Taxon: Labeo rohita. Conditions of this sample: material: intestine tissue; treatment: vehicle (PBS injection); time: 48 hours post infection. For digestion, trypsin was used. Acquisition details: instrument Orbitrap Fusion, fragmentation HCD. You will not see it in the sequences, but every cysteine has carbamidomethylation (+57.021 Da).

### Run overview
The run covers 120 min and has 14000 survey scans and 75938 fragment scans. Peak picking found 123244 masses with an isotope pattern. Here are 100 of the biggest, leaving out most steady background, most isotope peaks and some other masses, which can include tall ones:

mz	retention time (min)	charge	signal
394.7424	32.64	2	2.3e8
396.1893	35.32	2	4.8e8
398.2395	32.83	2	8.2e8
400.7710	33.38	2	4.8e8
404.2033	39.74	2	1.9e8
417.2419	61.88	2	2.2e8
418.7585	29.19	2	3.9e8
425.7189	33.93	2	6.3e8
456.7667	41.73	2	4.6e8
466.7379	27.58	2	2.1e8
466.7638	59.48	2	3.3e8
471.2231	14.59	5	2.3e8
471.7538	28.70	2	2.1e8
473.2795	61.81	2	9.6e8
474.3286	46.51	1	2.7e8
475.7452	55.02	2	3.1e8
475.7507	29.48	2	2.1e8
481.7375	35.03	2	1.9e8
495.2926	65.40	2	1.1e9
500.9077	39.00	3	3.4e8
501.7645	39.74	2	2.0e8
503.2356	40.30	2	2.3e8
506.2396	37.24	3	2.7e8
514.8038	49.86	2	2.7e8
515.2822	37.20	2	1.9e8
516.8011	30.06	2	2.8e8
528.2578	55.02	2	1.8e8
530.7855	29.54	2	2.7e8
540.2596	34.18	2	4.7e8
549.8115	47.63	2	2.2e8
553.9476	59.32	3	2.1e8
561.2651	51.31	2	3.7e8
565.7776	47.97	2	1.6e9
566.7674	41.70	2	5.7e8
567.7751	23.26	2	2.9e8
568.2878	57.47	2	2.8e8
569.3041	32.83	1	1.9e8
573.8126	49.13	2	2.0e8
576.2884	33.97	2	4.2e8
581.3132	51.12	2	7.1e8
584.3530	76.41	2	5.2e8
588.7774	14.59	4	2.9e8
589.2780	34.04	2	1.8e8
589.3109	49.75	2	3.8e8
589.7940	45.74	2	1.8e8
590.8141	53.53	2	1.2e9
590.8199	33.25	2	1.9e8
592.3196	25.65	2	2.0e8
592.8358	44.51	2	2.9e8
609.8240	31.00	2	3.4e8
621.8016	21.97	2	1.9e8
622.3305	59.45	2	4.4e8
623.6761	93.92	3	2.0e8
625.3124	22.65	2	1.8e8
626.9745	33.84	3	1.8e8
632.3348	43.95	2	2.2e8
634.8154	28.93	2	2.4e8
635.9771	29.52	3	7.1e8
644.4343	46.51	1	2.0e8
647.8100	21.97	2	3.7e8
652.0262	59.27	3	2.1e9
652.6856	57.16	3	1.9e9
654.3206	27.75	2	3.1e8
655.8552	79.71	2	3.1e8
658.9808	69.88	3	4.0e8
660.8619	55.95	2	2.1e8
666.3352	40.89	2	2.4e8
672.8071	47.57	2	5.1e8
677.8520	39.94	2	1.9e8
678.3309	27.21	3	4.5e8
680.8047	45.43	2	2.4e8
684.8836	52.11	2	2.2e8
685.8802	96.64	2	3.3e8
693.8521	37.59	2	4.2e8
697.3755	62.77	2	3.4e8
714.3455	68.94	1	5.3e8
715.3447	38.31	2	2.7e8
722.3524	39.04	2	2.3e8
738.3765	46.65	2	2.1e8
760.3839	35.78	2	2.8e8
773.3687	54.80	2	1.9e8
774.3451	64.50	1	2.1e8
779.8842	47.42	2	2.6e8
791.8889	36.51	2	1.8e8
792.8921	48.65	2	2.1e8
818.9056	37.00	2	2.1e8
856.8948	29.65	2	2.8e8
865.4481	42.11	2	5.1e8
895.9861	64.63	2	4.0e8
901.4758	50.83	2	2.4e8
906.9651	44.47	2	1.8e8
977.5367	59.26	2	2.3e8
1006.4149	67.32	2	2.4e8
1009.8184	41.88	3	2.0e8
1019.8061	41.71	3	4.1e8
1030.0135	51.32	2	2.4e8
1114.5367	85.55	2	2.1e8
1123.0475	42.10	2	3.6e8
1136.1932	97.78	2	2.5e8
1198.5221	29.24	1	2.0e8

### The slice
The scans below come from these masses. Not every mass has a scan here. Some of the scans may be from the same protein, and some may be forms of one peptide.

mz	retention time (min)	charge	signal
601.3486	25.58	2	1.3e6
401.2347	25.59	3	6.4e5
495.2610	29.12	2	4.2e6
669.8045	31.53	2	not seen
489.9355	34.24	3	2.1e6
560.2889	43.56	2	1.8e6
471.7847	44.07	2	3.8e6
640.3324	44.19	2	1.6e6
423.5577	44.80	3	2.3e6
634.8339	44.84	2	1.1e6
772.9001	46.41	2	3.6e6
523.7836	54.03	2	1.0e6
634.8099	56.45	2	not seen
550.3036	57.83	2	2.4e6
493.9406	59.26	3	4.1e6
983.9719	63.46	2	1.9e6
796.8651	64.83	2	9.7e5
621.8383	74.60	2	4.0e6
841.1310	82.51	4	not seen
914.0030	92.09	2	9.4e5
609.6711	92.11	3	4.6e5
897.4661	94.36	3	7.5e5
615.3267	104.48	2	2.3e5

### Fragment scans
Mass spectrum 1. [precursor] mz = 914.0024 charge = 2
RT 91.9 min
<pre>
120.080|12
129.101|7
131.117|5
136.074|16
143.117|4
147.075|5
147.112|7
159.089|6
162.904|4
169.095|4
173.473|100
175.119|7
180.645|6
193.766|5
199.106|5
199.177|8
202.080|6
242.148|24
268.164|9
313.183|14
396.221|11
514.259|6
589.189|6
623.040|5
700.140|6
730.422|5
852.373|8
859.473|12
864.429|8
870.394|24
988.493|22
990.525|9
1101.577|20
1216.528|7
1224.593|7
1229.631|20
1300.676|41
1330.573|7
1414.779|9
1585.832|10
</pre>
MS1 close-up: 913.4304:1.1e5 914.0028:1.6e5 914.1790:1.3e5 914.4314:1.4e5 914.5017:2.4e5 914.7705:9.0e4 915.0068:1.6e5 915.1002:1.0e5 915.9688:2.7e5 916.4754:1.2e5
Fragment annotation:
175.119	y1 +R
730.422	y6
988.493	y8 +EE
1101.577	y9 +L
1229.631	y10 +Q
1300.676	y11 +A
1585.832	y14 +ATL
242.148	b2 +LQ
313.183	b3 +A
396.221	b4-H2O
Assignment: LQATLAQLEENLSQLR
ID confidence: secure

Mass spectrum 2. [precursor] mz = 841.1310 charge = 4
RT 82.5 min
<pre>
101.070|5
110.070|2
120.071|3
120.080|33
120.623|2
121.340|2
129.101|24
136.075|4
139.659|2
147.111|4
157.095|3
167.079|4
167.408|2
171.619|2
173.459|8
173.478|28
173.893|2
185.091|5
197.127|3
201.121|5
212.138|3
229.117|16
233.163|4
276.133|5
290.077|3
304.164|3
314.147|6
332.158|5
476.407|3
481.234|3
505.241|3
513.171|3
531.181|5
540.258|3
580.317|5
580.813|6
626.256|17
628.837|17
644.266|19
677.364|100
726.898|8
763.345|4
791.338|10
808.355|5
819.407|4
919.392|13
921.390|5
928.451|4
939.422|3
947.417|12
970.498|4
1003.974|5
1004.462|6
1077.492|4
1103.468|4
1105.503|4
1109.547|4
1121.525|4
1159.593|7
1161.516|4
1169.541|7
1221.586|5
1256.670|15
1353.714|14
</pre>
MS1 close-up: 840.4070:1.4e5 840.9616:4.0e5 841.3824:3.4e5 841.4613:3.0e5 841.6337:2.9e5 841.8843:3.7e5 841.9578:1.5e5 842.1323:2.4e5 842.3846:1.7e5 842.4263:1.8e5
Fragment annotation: no assignments
Assignment: none found

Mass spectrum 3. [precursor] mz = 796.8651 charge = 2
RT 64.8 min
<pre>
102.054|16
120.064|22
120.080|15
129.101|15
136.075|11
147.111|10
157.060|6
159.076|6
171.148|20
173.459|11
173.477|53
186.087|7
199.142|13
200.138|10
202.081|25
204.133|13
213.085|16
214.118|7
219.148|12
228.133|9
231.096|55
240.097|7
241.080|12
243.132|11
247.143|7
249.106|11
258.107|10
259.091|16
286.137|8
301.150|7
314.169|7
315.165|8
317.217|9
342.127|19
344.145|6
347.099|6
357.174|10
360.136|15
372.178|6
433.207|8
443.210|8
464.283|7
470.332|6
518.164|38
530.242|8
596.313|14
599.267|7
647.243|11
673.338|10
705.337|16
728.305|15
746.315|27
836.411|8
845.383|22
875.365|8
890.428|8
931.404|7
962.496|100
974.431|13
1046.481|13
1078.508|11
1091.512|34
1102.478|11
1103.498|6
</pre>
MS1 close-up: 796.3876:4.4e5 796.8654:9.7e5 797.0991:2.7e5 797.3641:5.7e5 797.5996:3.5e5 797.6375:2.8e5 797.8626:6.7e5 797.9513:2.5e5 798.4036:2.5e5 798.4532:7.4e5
Fragment annotation:
120.064	y1 +T
249.106	y2 +E
199.142	b2 +VV
314.169	b3 +D
443.210	b4 +E
530.242	b5 +S
746.315	b7 +SE
845.383	b8 +V
974.431	b9 +E
1102.478	b10 +Q
102.054	y1-H2O
231.096	y2-H2O
360.136	y3-H2O
599.267	b6-H2O
728.305	b7-H2O
171.148	a2
344.145	VDE internal
357.174	VEQ internal
Assignment: VVDESSEVEQIEET
ID confidence: secure

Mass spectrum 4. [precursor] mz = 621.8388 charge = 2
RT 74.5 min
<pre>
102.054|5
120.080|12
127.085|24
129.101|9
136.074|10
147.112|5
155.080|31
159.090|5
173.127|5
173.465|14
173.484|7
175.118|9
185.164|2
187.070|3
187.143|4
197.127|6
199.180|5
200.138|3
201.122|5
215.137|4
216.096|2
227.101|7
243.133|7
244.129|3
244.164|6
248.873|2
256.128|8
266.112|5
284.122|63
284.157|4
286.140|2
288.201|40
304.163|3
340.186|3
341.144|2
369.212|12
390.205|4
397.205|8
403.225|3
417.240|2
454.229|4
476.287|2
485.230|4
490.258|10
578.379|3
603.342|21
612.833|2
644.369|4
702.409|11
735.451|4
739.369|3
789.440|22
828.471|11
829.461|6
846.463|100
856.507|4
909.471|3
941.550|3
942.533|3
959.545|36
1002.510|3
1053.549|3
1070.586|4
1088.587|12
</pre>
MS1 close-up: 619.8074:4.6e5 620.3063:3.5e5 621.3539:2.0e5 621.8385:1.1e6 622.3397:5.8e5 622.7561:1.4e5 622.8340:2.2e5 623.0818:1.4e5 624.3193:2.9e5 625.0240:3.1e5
Fragment annotation:
175.118	y1 +R
288.201	y2 +L
403.225	y3 +D
490.258	y4 +S
603.342	y5 +L
702.409	y6 +V
789.440	y7 +S
846.463	y8 +G
959.545	y9 +L
1088.587	y10 +E
155.080	b2 +GP
284.122	b3 +E
397.205	b4 +L
454.229	b5 +G
1070.586	y10-H2O
266.112	b3-H2O
127.085	a2
256.128	a3
369.212	a4
612.833	precursor-H2O++
173.127	LS-CO internal
201.122	LS internal
215.137	EL-CO internal
227.101	PE internal
243.133	EL internal
244.129	GSV internal
340.186	PEL internal
102.054	imm. E
Assignment: GPELGSVLSDLR
ID confidence: secure

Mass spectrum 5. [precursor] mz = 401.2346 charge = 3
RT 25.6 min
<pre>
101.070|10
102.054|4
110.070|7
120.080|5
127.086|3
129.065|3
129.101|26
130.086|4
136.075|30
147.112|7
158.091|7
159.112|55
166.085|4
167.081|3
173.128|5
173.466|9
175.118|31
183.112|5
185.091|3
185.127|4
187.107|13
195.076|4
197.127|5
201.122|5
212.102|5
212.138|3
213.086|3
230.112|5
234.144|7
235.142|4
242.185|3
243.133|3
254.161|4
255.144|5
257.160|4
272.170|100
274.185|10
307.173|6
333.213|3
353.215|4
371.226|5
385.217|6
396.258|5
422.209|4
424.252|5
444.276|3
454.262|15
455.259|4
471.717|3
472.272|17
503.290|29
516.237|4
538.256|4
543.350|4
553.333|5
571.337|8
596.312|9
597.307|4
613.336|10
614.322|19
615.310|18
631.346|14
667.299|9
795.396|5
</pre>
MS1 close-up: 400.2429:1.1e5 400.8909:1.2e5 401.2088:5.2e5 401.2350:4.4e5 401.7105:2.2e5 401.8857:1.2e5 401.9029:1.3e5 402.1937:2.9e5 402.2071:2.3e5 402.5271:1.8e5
Fragment annotation:
175.118	y1 +R
274.185	y2 +V
503.290	y4 +TQ
631.346	y5 +Q
242.185	b2 +KL
371.226	b3 +E
472.272	b4 +T
571.337	b5 +V
158.091	y1-NH3
257.160	y2-NH3
385.217	y3-NH3
613.336	y5-H2O
614.322	y5-NH3
307.173	y5-H2O++
353.215	b3-H2O
454.262	b4-H2O
553.333	b5-H2O
444.276	a4
543.350	a5
101.070	imm. Q
102.054	imm. E
Assignment: KLETVQTQVR
ID confidence: secure

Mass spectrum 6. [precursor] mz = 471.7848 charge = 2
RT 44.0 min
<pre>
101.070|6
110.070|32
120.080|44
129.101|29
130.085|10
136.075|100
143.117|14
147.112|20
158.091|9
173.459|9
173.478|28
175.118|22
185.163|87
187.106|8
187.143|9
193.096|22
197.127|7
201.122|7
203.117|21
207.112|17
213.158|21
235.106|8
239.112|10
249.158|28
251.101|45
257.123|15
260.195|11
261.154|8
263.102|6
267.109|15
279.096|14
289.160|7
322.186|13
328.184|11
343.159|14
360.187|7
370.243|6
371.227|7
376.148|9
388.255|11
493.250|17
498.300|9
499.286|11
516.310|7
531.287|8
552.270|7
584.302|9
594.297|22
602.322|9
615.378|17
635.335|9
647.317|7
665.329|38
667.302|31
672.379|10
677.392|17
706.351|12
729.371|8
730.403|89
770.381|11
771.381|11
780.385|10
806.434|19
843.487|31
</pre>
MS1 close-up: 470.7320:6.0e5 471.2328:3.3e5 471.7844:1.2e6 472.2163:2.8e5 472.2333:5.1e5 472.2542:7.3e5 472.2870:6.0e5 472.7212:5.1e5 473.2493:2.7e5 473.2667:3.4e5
Fragment annotation:
147.112	y1 +K
260.195	y2 +I
388.255	y3 +Q
516.310	y4 +Q
615.378	y5 +V
730.403	y6 +D
843.487	y7 +L
213.158	b2 +VL
328.184	b3 +D
129.101	y1-H2O
130.085	y1-NH3
370.243	y3-H2O
371.227	y3-NH3
498.300	y4-H2O
499.286	y4-NH3
185.163	a2
343.159	DVQ internal
101.070	imm. Q
Assignment: VLDVQQIK
ID confidence: secure

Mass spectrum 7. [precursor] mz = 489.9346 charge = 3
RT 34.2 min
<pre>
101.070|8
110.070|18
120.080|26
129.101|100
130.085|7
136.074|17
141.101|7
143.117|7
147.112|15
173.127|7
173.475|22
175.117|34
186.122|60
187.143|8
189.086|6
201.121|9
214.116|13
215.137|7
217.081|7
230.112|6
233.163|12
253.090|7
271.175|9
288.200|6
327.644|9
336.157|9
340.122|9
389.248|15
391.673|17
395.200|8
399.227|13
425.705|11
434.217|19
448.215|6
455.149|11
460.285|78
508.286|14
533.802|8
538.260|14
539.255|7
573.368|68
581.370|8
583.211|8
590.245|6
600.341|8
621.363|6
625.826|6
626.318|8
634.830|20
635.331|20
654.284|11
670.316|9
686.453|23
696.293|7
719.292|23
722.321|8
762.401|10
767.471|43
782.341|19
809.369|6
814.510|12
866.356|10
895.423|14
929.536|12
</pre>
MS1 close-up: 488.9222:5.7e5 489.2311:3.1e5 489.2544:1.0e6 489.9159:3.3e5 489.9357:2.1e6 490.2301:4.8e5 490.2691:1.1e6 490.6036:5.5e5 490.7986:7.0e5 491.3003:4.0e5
Fragment annotation:
175.117	y1 +R
288.200	y2 +L
389.248	y3 +T
460.285	y4 +A
573.368	y5 +I
686.453	y6 +I
814.510	y7 +Q
929.536	y8 +D
533.802	y9++ +H
634.830	y11++ +SD
539.255	b5
654.284	b6 +D
327.644	b6++
782.341	b7 +Q
391.673	b7++
895.423	b8 +I
448.215	b8++
271.175	y2-NH3
186.122	y3-H2O++
625.826	y11-H2O++
626.318	y11-NH3++
187.143	TL-CO internal
215.137	TL internal
253.090	DH internal
340.122	SDH internal
455.149	SDHD internal
101.070	imm. Q
110.070	imm. H
635.331	y11++ iso1
Assignment: AKSDHDQIIATLR
ID confidence: secure

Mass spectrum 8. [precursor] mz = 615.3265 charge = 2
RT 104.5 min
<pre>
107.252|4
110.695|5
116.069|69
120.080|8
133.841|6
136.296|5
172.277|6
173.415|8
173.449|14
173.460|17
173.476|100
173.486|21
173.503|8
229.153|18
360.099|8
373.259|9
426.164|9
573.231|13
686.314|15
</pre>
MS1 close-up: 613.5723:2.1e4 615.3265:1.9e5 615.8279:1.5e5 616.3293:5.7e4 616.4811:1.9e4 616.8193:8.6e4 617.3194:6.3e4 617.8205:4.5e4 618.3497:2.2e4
Fragment annotation:
116.069	y1 +P
229.153	y2 +L
426.164	b3 +FYD
573.231	b4 +F
686.314	b5 +I
120.080	imm. F
Assignment: FYDFITTILP
ID confidence: secure

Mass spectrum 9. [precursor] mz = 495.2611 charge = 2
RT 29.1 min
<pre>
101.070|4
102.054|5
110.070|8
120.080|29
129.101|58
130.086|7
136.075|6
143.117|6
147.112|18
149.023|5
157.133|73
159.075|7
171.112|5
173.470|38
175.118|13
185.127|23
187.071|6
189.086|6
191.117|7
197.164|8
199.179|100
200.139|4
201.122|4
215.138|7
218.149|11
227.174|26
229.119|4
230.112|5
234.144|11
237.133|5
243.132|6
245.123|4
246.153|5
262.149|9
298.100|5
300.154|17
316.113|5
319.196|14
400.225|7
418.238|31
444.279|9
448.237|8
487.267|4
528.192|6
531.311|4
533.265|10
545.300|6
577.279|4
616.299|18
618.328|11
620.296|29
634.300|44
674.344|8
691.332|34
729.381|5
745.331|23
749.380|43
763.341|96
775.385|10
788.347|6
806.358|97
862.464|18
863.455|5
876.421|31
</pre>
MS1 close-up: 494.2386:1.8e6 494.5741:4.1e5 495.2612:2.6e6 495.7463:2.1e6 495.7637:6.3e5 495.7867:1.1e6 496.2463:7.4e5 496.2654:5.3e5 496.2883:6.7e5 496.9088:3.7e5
Fragment annotation:
147.112	y1 +K
218.149	y2 +A
319.196	y3 +T
448.237	y4 +E
577.279	y5 +E
634.300	y6 +G
763.341	y7 +E
876.421	y8 +L
227.174	b2 +LL
129.101	y1-H2O
130.086	y1-NH3
200.139	y2-H2O
201.122	y2-NH3
745.331	y7-H2O
199.179	a2
298.100	EGE-H2O internal
300.154	LEG internal
316.113	EGE internal
102.054	imm. E
Assignment: LLEGEETAK
ID confidence: secure

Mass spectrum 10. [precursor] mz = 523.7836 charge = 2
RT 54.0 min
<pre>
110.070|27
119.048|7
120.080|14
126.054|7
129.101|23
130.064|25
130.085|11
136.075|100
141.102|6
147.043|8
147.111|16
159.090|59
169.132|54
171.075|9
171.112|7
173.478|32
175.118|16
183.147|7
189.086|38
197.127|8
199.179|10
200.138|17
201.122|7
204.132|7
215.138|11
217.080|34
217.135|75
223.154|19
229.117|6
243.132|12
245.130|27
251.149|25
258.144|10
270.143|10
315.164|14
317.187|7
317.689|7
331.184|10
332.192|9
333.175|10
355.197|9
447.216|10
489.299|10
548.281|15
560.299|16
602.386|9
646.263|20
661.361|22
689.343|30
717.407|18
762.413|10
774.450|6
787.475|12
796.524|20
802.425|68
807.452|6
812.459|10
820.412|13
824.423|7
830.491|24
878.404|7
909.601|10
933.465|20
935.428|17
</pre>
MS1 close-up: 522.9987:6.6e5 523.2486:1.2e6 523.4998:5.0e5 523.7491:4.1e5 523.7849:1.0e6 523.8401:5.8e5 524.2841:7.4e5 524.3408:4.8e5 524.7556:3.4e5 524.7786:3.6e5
Fragment annotation:
147.111	y1 +K
332.192	y3 +NA
447.216	y4 +D
560.299	y5 +I
689.343	y6 +E
802.425	y7 +L
933.465	y8 +M
245.130	b2 +IM
129.101	y1-H2O
130.085	y1-NH3
200.138	y2-H2O
201.122	y2-NH3
315.164	y3-NH3
217.135	a2
Assignment: IMLEIDNAK
ID confidence: secure

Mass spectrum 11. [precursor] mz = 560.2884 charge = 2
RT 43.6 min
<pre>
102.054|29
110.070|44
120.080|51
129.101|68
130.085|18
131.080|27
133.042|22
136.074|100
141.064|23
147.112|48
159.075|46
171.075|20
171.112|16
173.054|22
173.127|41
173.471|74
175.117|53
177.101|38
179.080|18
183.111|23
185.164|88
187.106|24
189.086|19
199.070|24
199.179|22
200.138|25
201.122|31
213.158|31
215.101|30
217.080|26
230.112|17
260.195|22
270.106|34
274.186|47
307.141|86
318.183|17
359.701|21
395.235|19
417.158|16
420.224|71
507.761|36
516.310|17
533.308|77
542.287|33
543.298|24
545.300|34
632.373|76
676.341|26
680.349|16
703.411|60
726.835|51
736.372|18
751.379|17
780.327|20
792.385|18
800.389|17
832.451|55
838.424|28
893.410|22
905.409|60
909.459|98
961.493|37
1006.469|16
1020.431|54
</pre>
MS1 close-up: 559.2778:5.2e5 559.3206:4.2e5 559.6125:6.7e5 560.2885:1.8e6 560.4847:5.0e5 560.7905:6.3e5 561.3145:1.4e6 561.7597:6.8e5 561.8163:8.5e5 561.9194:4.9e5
Fragment annotation:
147.112	y1 +K
307.141	y2 +C
420.224	y3 +L
533.308	y4 +I
632.373	y5 +V
703.411	y6 +A
832.451	y7 +E
961.493	y8 +E
159.075	b2 +AS
417.158	b4 +EE
129.101	y1-H2O
130.085	y1-NH3
141.064	b2-H2O
270.106	b3-H2O
131.080	a2
102.054	imm. E
133.042	imm. C(cam)
Assignment: ASEEAVILCK
ID confidence: secure

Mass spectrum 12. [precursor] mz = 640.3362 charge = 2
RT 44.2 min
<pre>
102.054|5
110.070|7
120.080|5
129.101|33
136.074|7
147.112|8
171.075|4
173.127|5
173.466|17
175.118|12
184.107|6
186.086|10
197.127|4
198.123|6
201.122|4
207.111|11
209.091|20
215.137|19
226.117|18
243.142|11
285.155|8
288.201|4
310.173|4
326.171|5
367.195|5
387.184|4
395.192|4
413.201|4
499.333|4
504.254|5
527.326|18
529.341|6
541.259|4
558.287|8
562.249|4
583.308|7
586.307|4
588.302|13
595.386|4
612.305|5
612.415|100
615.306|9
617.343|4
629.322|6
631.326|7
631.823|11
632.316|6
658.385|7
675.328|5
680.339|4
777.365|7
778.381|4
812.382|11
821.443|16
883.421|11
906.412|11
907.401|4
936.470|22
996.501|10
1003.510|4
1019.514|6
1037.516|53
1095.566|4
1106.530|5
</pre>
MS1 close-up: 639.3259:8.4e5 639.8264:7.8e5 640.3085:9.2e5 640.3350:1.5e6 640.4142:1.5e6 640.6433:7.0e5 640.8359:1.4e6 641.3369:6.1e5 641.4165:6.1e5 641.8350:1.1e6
Fragment annotation:
175.118	y1 +R
288.201	y2 +L
529.341	y4 +QL
658.385	y5 +E
821.443	y6 +Y
936.470	y7 +D
1037.516	y8 +T
583.308	y9++ +K
243.142	b2 +NK
1019.514	y8-H2O
226.117	b2-NH3
631.326	precursor-H2O++
631.823	precursor-NH3++
102.054	imm. E
136.074	imm. Y
Assignment: NKTDYEQLLR
ID confidence: secure

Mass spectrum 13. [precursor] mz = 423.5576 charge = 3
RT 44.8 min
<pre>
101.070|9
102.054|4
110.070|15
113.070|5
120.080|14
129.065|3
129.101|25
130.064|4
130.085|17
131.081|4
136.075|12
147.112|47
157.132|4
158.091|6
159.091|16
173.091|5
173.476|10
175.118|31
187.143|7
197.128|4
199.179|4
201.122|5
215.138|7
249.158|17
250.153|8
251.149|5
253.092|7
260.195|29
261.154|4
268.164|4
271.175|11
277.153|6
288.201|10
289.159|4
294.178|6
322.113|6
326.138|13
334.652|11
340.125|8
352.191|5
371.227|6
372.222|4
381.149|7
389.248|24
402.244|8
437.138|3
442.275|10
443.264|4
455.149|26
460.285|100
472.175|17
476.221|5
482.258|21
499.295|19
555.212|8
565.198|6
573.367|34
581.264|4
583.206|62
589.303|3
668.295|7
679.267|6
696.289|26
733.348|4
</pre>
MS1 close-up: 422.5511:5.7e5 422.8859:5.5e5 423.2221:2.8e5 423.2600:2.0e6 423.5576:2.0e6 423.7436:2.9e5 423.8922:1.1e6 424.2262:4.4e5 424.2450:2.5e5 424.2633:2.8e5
Compared with scan 7, the neutral mass is about 199.13 Da lighter. Recurring here: scan 7's y1, y2, y3, y4 and y5. Moved by the same mass: that scan's b5 to 340.125 (b3 here), b6 to 455.149 (b4 here), b7 to 583.206 (b5 here), b8 to 696.289 (b6 here).
Fragment annotation:
175.118	y1 +R
288.201	y2 +L
389.248	y3 +T
460.285	y4 +A
573.367	y5 +I
340.125	b3 +SDH
455.149	b4 +D
583.206	b5 +Q
696.289	b6 +I
158.091	y1-NH3
271.175	y2-NH3
372.222	y3-NH3
442.275	y4-H2O
322.113	b3-H2O
437.138	b4-H2O
565.198	b5-H2O
679.267	b6-NH3
555.212	a5
668.295	a6
173.091	AT internal
187.143	TL-CO internal
197.128	TL-H2O internal
215.138	TL internal
253.092	DH internal
381.149	HDQ internal
101.070	imm. Q
110.070	imm. H
Assignment: SDHDQIIATLR
ID confidence: secure

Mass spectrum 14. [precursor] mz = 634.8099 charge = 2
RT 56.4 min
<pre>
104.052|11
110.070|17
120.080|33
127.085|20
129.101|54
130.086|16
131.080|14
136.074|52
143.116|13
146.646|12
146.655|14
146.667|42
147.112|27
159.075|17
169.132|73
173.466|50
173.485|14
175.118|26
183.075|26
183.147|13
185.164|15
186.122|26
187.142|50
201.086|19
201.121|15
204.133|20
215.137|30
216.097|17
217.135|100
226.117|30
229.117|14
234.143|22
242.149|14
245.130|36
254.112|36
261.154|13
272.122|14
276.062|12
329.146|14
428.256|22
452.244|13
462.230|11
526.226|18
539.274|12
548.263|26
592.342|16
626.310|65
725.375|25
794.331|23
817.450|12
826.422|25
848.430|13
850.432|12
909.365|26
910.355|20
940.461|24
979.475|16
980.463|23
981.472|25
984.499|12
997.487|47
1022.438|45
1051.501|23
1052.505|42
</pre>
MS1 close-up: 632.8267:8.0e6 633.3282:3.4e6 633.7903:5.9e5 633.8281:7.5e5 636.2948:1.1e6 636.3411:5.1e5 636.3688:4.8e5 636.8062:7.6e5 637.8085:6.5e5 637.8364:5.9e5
Fragment annotation:
147.112	y1 +K
234.143	y2 +S
452.244	y4 +FA
539.274	y5 +S
626.310	y6 +S
725.375	y7 +V
826.422	y8 +T
940.461	y9 +N
997.487	y10 +G
201.086	b2 +[Acetyl]-AS
272.122	b3 +A
329.146	b4 +G
129.101	y1-H2O
130.086	y1-NH3
979.475	y10-H2O
980.463	y10-NH3
1051.501	y11-NH3
183.075	b2-H2O
254.112	b3-H2O
526.226	b6-H2O
216.097	SAG internal
120.080	imm. F
981.472	y10-NH3 iso1
Assignment: [Acetyl]-ASAGNTVSSFASK
ID confidence: secure

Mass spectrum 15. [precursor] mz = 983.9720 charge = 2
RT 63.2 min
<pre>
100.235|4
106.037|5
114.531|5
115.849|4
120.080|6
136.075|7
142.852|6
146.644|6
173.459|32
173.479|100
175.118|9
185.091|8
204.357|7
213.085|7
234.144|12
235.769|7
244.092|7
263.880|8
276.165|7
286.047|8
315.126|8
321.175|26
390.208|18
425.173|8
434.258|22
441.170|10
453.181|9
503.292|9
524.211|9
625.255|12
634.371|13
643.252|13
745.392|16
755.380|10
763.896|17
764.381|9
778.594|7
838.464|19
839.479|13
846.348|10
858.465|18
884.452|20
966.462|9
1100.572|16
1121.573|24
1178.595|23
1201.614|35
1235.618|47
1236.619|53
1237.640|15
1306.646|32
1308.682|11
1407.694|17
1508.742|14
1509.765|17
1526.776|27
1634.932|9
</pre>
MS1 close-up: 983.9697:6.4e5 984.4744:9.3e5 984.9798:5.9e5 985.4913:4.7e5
Fragment annotation:
234.144	y2 +SK
321.175	y3 +S
434.258	y4 +L
634.371	y6 +TV
838.464	y8 +GF
1121.573	y11 +PAD
1178.595	y12 +G
1235.618	y13 +G
1306.646	y14 +A
1407.694	y15 +T
1508.742	y16 +T
315.126	b4
846.348	b11
441.170	b6-H2O
643.252	b8-H2O
244.092	GAD internal
120.080	imm. F
1236.619	y13 iso1
Assignment: AGADGSTTAGGPADGFTVLSSK
ID confidence: secure

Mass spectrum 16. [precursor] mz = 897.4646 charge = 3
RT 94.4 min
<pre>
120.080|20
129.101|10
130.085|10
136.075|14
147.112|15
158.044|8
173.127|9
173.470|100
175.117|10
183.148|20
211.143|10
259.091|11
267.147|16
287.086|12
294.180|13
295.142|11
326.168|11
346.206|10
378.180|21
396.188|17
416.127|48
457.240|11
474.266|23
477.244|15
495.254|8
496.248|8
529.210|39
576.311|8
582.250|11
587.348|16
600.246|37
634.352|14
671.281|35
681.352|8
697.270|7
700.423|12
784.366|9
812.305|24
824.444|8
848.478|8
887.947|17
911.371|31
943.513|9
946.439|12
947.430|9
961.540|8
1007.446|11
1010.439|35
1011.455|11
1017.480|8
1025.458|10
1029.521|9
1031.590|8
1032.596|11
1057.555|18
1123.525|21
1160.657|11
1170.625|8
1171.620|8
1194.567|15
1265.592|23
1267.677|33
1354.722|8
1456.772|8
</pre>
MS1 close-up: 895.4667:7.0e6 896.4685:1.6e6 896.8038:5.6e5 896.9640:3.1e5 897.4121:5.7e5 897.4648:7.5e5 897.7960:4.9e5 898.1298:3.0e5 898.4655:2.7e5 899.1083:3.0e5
Fragment annotation:
147.112	y1 +K
346.206	y3 +AQ
474.266	y4 +Q
587.348	y5 +I
294.180	y5++
700.423	y6 +L
1057.555	y9 +DNQ
1170.625	y10 +L
1267.677	y11 +P
634.352	y11++
1354.722	y12 +S
295.142	b2 +FF
396.188	b3 +T
495.254	b4 +V
1025.458	b10
129.101	y1-H2O
130.085	y1-NH3
457.240	y4-NH3
824.444	y15-H2O++
378.180	b3-H2O
477.244	b4-H2O
576.311	b5-H2O
1007.446	b10-H2O
267.147	a2
326.168	PLD internal
681.352	PLDNQL internal
120.080	imm. F
1171.620	y10 iso1
Assignment: FFTVVDDGGSPLTSPLDNQLIQAQK
ID confidence: secure

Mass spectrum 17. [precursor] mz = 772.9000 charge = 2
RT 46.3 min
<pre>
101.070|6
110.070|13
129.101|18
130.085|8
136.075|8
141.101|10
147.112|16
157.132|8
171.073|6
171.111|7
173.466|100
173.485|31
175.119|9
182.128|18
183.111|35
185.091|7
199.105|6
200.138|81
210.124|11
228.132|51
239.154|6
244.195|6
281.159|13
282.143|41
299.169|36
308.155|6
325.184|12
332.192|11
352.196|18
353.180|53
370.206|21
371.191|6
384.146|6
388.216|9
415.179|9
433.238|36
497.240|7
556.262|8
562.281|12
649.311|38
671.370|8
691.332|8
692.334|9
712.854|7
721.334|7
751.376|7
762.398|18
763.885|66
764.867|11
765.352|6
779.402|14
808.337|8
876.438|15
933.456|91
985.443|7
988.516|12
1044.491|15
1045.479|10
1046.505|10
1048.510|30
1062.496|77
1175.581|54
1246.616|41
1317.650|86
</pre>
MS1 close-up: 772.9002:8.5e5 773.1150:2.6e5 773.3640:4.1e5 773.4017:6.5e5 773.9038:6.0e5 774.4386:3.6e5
Fragment annotation:
147.112	y1 +K
332.192	y3 +GQ
433.238	y4 +T
562.281	y5 +E
649.311	y6 +S
762.398	y7 +L
876.438	y8 +N
933.456	y9 +G
1062.496	y10 +E
1175.581	y11 +L
1246.616	y12 +A
1317.650	y13 +A
228.132	b2 +QV
299.169	b3 +A
370.206	b4 +A
129.101	y1-H2O
130.085	y1-NH3
1044.491	y10-H2O
1045.479	y10-NH3
210.124	b2-H2O
281.159	b3-H2O
282.143	b3-NH3
352.196	b4-H2O
353.180	b4-NH3
101.070	a1
200.138	a2
763.885	precursor-H2O++
171.111	VA internal
371.191	ALEG internal
Assignment: QVAALEGNLSETGQK
ID confidence: secure

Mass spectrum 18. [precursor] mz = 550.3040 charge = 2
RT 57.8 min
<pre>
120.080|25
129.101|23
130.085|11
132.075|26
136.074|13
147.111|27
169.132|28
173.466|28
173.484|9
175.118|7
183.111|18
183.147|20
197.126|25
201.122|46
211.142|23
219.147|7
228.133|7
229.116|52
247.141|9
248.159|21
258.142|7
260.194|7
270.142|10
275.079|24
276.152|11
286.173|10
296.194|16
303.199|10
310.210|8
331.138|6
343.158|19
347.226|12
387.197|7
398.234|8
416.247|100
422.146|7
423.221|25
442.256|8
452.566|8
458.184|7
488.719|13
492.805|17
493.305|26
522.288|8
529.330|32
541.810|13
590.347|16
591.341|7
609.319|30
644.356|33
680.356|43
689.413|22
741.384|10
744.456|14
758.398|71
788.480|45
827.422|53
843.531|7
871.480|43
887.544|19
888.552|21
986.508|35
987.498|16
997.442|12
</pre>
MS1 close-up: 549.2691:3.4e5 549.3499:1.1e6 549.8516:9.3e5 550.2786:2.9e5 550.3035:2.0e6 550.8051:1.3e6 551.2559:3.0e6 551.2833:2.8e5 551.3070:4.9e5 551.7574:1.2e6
Fragment annotation:
147.111	y1 +K
248.159	y2 +T
416.247	y4 +PA
529.330	y5 +L
644.356	y6 +D
758.398	y7 +N
871.480	y8 +I
986.508	y9 +D
229.116	b2 +LD
129.101	y1-H2O
130.085	y1-NH3
398.234	y4-H2O
201.122	a2
270.142	PAT internal
343.158	DIN internal
458.184	DIND internal
Assignment: LDINDLPATK
ID confidence: secure
Likely co-fragmented peptide: NCFASVFEK/2 at m/z 551.26, with b2 275.079, y2 276.152, b3 422.146, y3 423.221, y4 522.288, y5 609.319, y6 680.356, y7 827.422

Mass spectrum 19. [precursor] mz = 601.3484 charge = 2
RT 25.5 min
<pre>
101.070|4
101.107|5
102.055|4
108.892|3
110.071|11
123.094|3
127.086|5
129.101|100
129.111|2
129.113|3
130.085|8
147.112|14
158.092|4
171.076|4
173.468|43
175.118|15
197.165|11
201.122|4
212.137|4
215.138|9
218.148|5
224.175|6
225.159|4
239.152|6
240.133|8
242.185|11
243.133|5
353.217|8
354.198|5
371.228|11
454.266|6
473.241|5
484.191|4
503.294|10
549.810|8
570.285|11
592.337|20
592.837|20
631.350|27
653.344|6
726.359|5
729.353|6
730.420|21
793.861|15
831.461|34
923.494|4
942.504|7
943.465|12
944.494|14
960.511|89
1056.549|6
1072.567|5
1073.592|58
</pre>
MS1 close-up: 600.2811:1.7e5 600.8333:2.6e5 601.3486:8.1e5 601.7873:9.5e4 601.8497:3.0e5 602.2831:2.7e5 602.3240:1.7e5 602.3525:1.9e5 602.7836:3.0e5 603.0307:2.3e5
The same neutral mass as scan 5, at another charge and at about the same time. The peaks in common include scan 5's b2, b3, y1, y4 and y5.
Fragment annotation:
175.118	y1 +R
503.294	y4 +TQV
631.350	y5 +Q
730.420	y6 +V
831.461	y7 +T
960.511	y8 +E
1073.592	y9 +L
242.185	b2 +KL
371.228	b3 +E
158.092	y1-NH3
942.504	y8-H2O
224.175	b2-H2O
225.159	b2-NH3
353.217	b3-H2O
354.198	b3-NH3
454.266	b4-H2O
101.107	a1
592.337	precursor-H2O++
592.837	precursor-NH3++
201.122	TV internal
215.138	LE-CO internal
243.133	LE internal
101.070	imm. Q
102.055	imm. E
129.113	imm. R
Assignment: KLETVQTQVR
ID confidence: secure

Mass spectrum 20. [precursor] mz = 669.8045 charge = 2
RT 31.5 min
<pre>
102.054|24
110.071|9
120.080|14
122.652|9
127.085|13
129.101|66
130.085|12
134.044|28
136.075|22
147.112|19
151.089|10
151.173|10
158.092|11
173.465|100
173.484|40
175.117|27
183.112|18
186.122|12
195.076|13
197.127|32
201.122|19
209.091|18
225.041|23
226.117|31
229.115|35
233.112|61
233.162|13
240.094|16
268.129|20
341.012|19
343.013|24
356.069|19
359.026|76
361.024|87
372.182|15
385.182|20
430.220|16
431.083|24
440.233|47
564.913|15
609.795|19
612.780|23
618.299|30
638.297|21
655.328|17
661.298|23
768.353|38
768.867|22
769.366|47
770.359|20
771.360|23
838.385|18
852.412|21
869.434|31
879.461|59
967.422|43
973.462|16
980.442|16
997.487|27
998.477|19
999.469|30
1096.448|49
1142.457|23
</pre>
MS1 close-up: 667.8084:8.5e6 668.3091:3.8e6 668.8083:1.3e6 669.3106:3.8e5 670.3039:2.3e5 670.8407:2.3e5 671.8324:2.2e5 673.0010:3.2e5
Fragment annotation:
175.117	y1 +R
638.297	y4 +NWY
838.385	y6 +AE
967.422	y7 +E
1096.448	y8 +E
612.780	y9++ +K
372.182	b3 +NKE
158.092	y1-NH3
226.117	b2-NH3
661.298	precursor-NH3++
102.054	imm. E
136.075	imm. Y
Assignment: NKEEAENWYR
ID confidence: secure

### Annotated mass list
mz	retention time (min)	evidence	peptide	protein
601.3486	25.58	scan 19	KLETVQTQVR	Keratin, type I cytoskeletal 18 (A0ABQ8MAT6) (or a close relative)
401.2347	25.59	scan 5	KLETVQTQVR	Keratin, type I cytoskeletal 18 (A0ABQ8MAT6) (or a close relative)
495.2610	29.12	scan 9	LLEGEETAK	Keratin, type I cytoskeletal 18 (A0ABQ8MAT6) (or a close relative)
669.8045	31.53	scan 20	NKEEAENWYR	Keratin, type I cytoskeletal 18 (A0ABQ8MAT6) (or a close relative)
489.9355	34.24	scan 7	AKSDHDQIIATLR	Keratin, type I cytoskeletal 18 (A0ABQ8MAT6) (or a close relative)
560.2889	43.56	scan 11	ASEEAVILCK	Synembryn (A0ABQ8LDB1)
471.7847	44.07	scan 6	VLDVQQIK	Synembryn (A0ABQ8LDB1)
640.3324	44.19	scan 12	NKTDYEQLLR	Keratin, type I cytoskeletal 18 (A0ABQ8MAT6) (or a close relative)
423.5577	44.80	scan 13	SDHDQIIATLR	Keratin, type I cytoskeletal 18 (A0ABQ8MAT6) (or a close relative)
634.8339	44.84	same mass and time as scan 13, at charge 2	SDHDQIIATLR	Keratin, type I cytoskeletal 18 (A0ABQ8MAT6) (or a close relative)
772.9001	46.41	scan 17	QVAALEGNLSETGQK	Keratin, type I cytoskeletal 18 (A0ABQ8MAT6) (or a close relative)
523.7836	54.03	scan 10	IMLEIDNAK	Keratin, type I cytoskeletal 18 (A0ABQ8MAT6) (or a close relative)
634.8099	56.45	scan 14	[Acetyl]-ASAGNTVSSFASK	Phosphatidylinositol 5-phosphate 4-kinase type-2 alpha (A0A498L6U4)
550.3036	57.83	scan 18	LDINDLPATK	Synembryn (A0ABQ8LDB1)
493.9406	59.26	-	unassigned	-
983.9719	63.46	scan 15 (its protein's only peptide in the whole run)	AGADGSTTAGGPADGFTVLSSK	Core histone macro-isoform X1 (A0A498N6R8) (rests on one peptide)
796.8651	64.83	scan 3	VVDESSEVEQIEET	Keratin, type I cytoskeletal 18 (A0ABQ8MAT6) (or a close relative)
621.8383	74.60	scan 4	GPELGSVLSDLR	Keratin, type I cytoskeletal 18 (A0ABQ8MAT6) (or a close relative)
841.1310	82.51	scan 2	unassigned	-
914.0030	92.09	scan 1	LQATLAQLEENLSQLR	Keratin, type I cytoskeletal 18 (A0ABQ8MAT6) (or a close relative)
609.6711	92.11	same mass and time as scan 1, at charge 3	LQATLAQLEENLSQLR	Keratin, type I cytoskeletal 18 (A0ABQ8MAT6) (or a close relative)
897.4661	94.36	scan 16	FFTVVDDGGSPLTSPLDNQLIQAQK	Fatty-acid amide hydrolase 2-B (A0ABQ8MIT5)
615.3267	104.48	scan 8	FYDFITTILP	Phosphatidylinositol 5-phosphate 4-kinase type-2 alpha (A0A498L6U4)

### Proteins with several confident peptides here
- Scans 1, 3, 4, 5, 7, 9, 10, 12, 13, 17, 19 and 20: 11 peptides of Keratin, type I cytoskeletal 18 (H4Q32_022583, A0ABQ8MAT6). These scans cover residues 142-150, 204-216, 317-328, 338-347, 349-358, 391-405, 413-428, 434-443, 458-466 and 496-509 of its 567 residues.
- Scans 6, 11 and 18: 3 peptides of Synembryn (H4Q32_018619, A0ABQ8LDB1). These scans cover residues 672-681, 689-698 and 906-913 of its 942 residues.
- Scans 8 and 14: 2 peptides of Phosphatidylinositol 5-phosphate 4-kinase type-2 alpha (ROHU_013096, A0A498L6U4). These scans cover residues 2-14 and 442-451 of its 451 residues.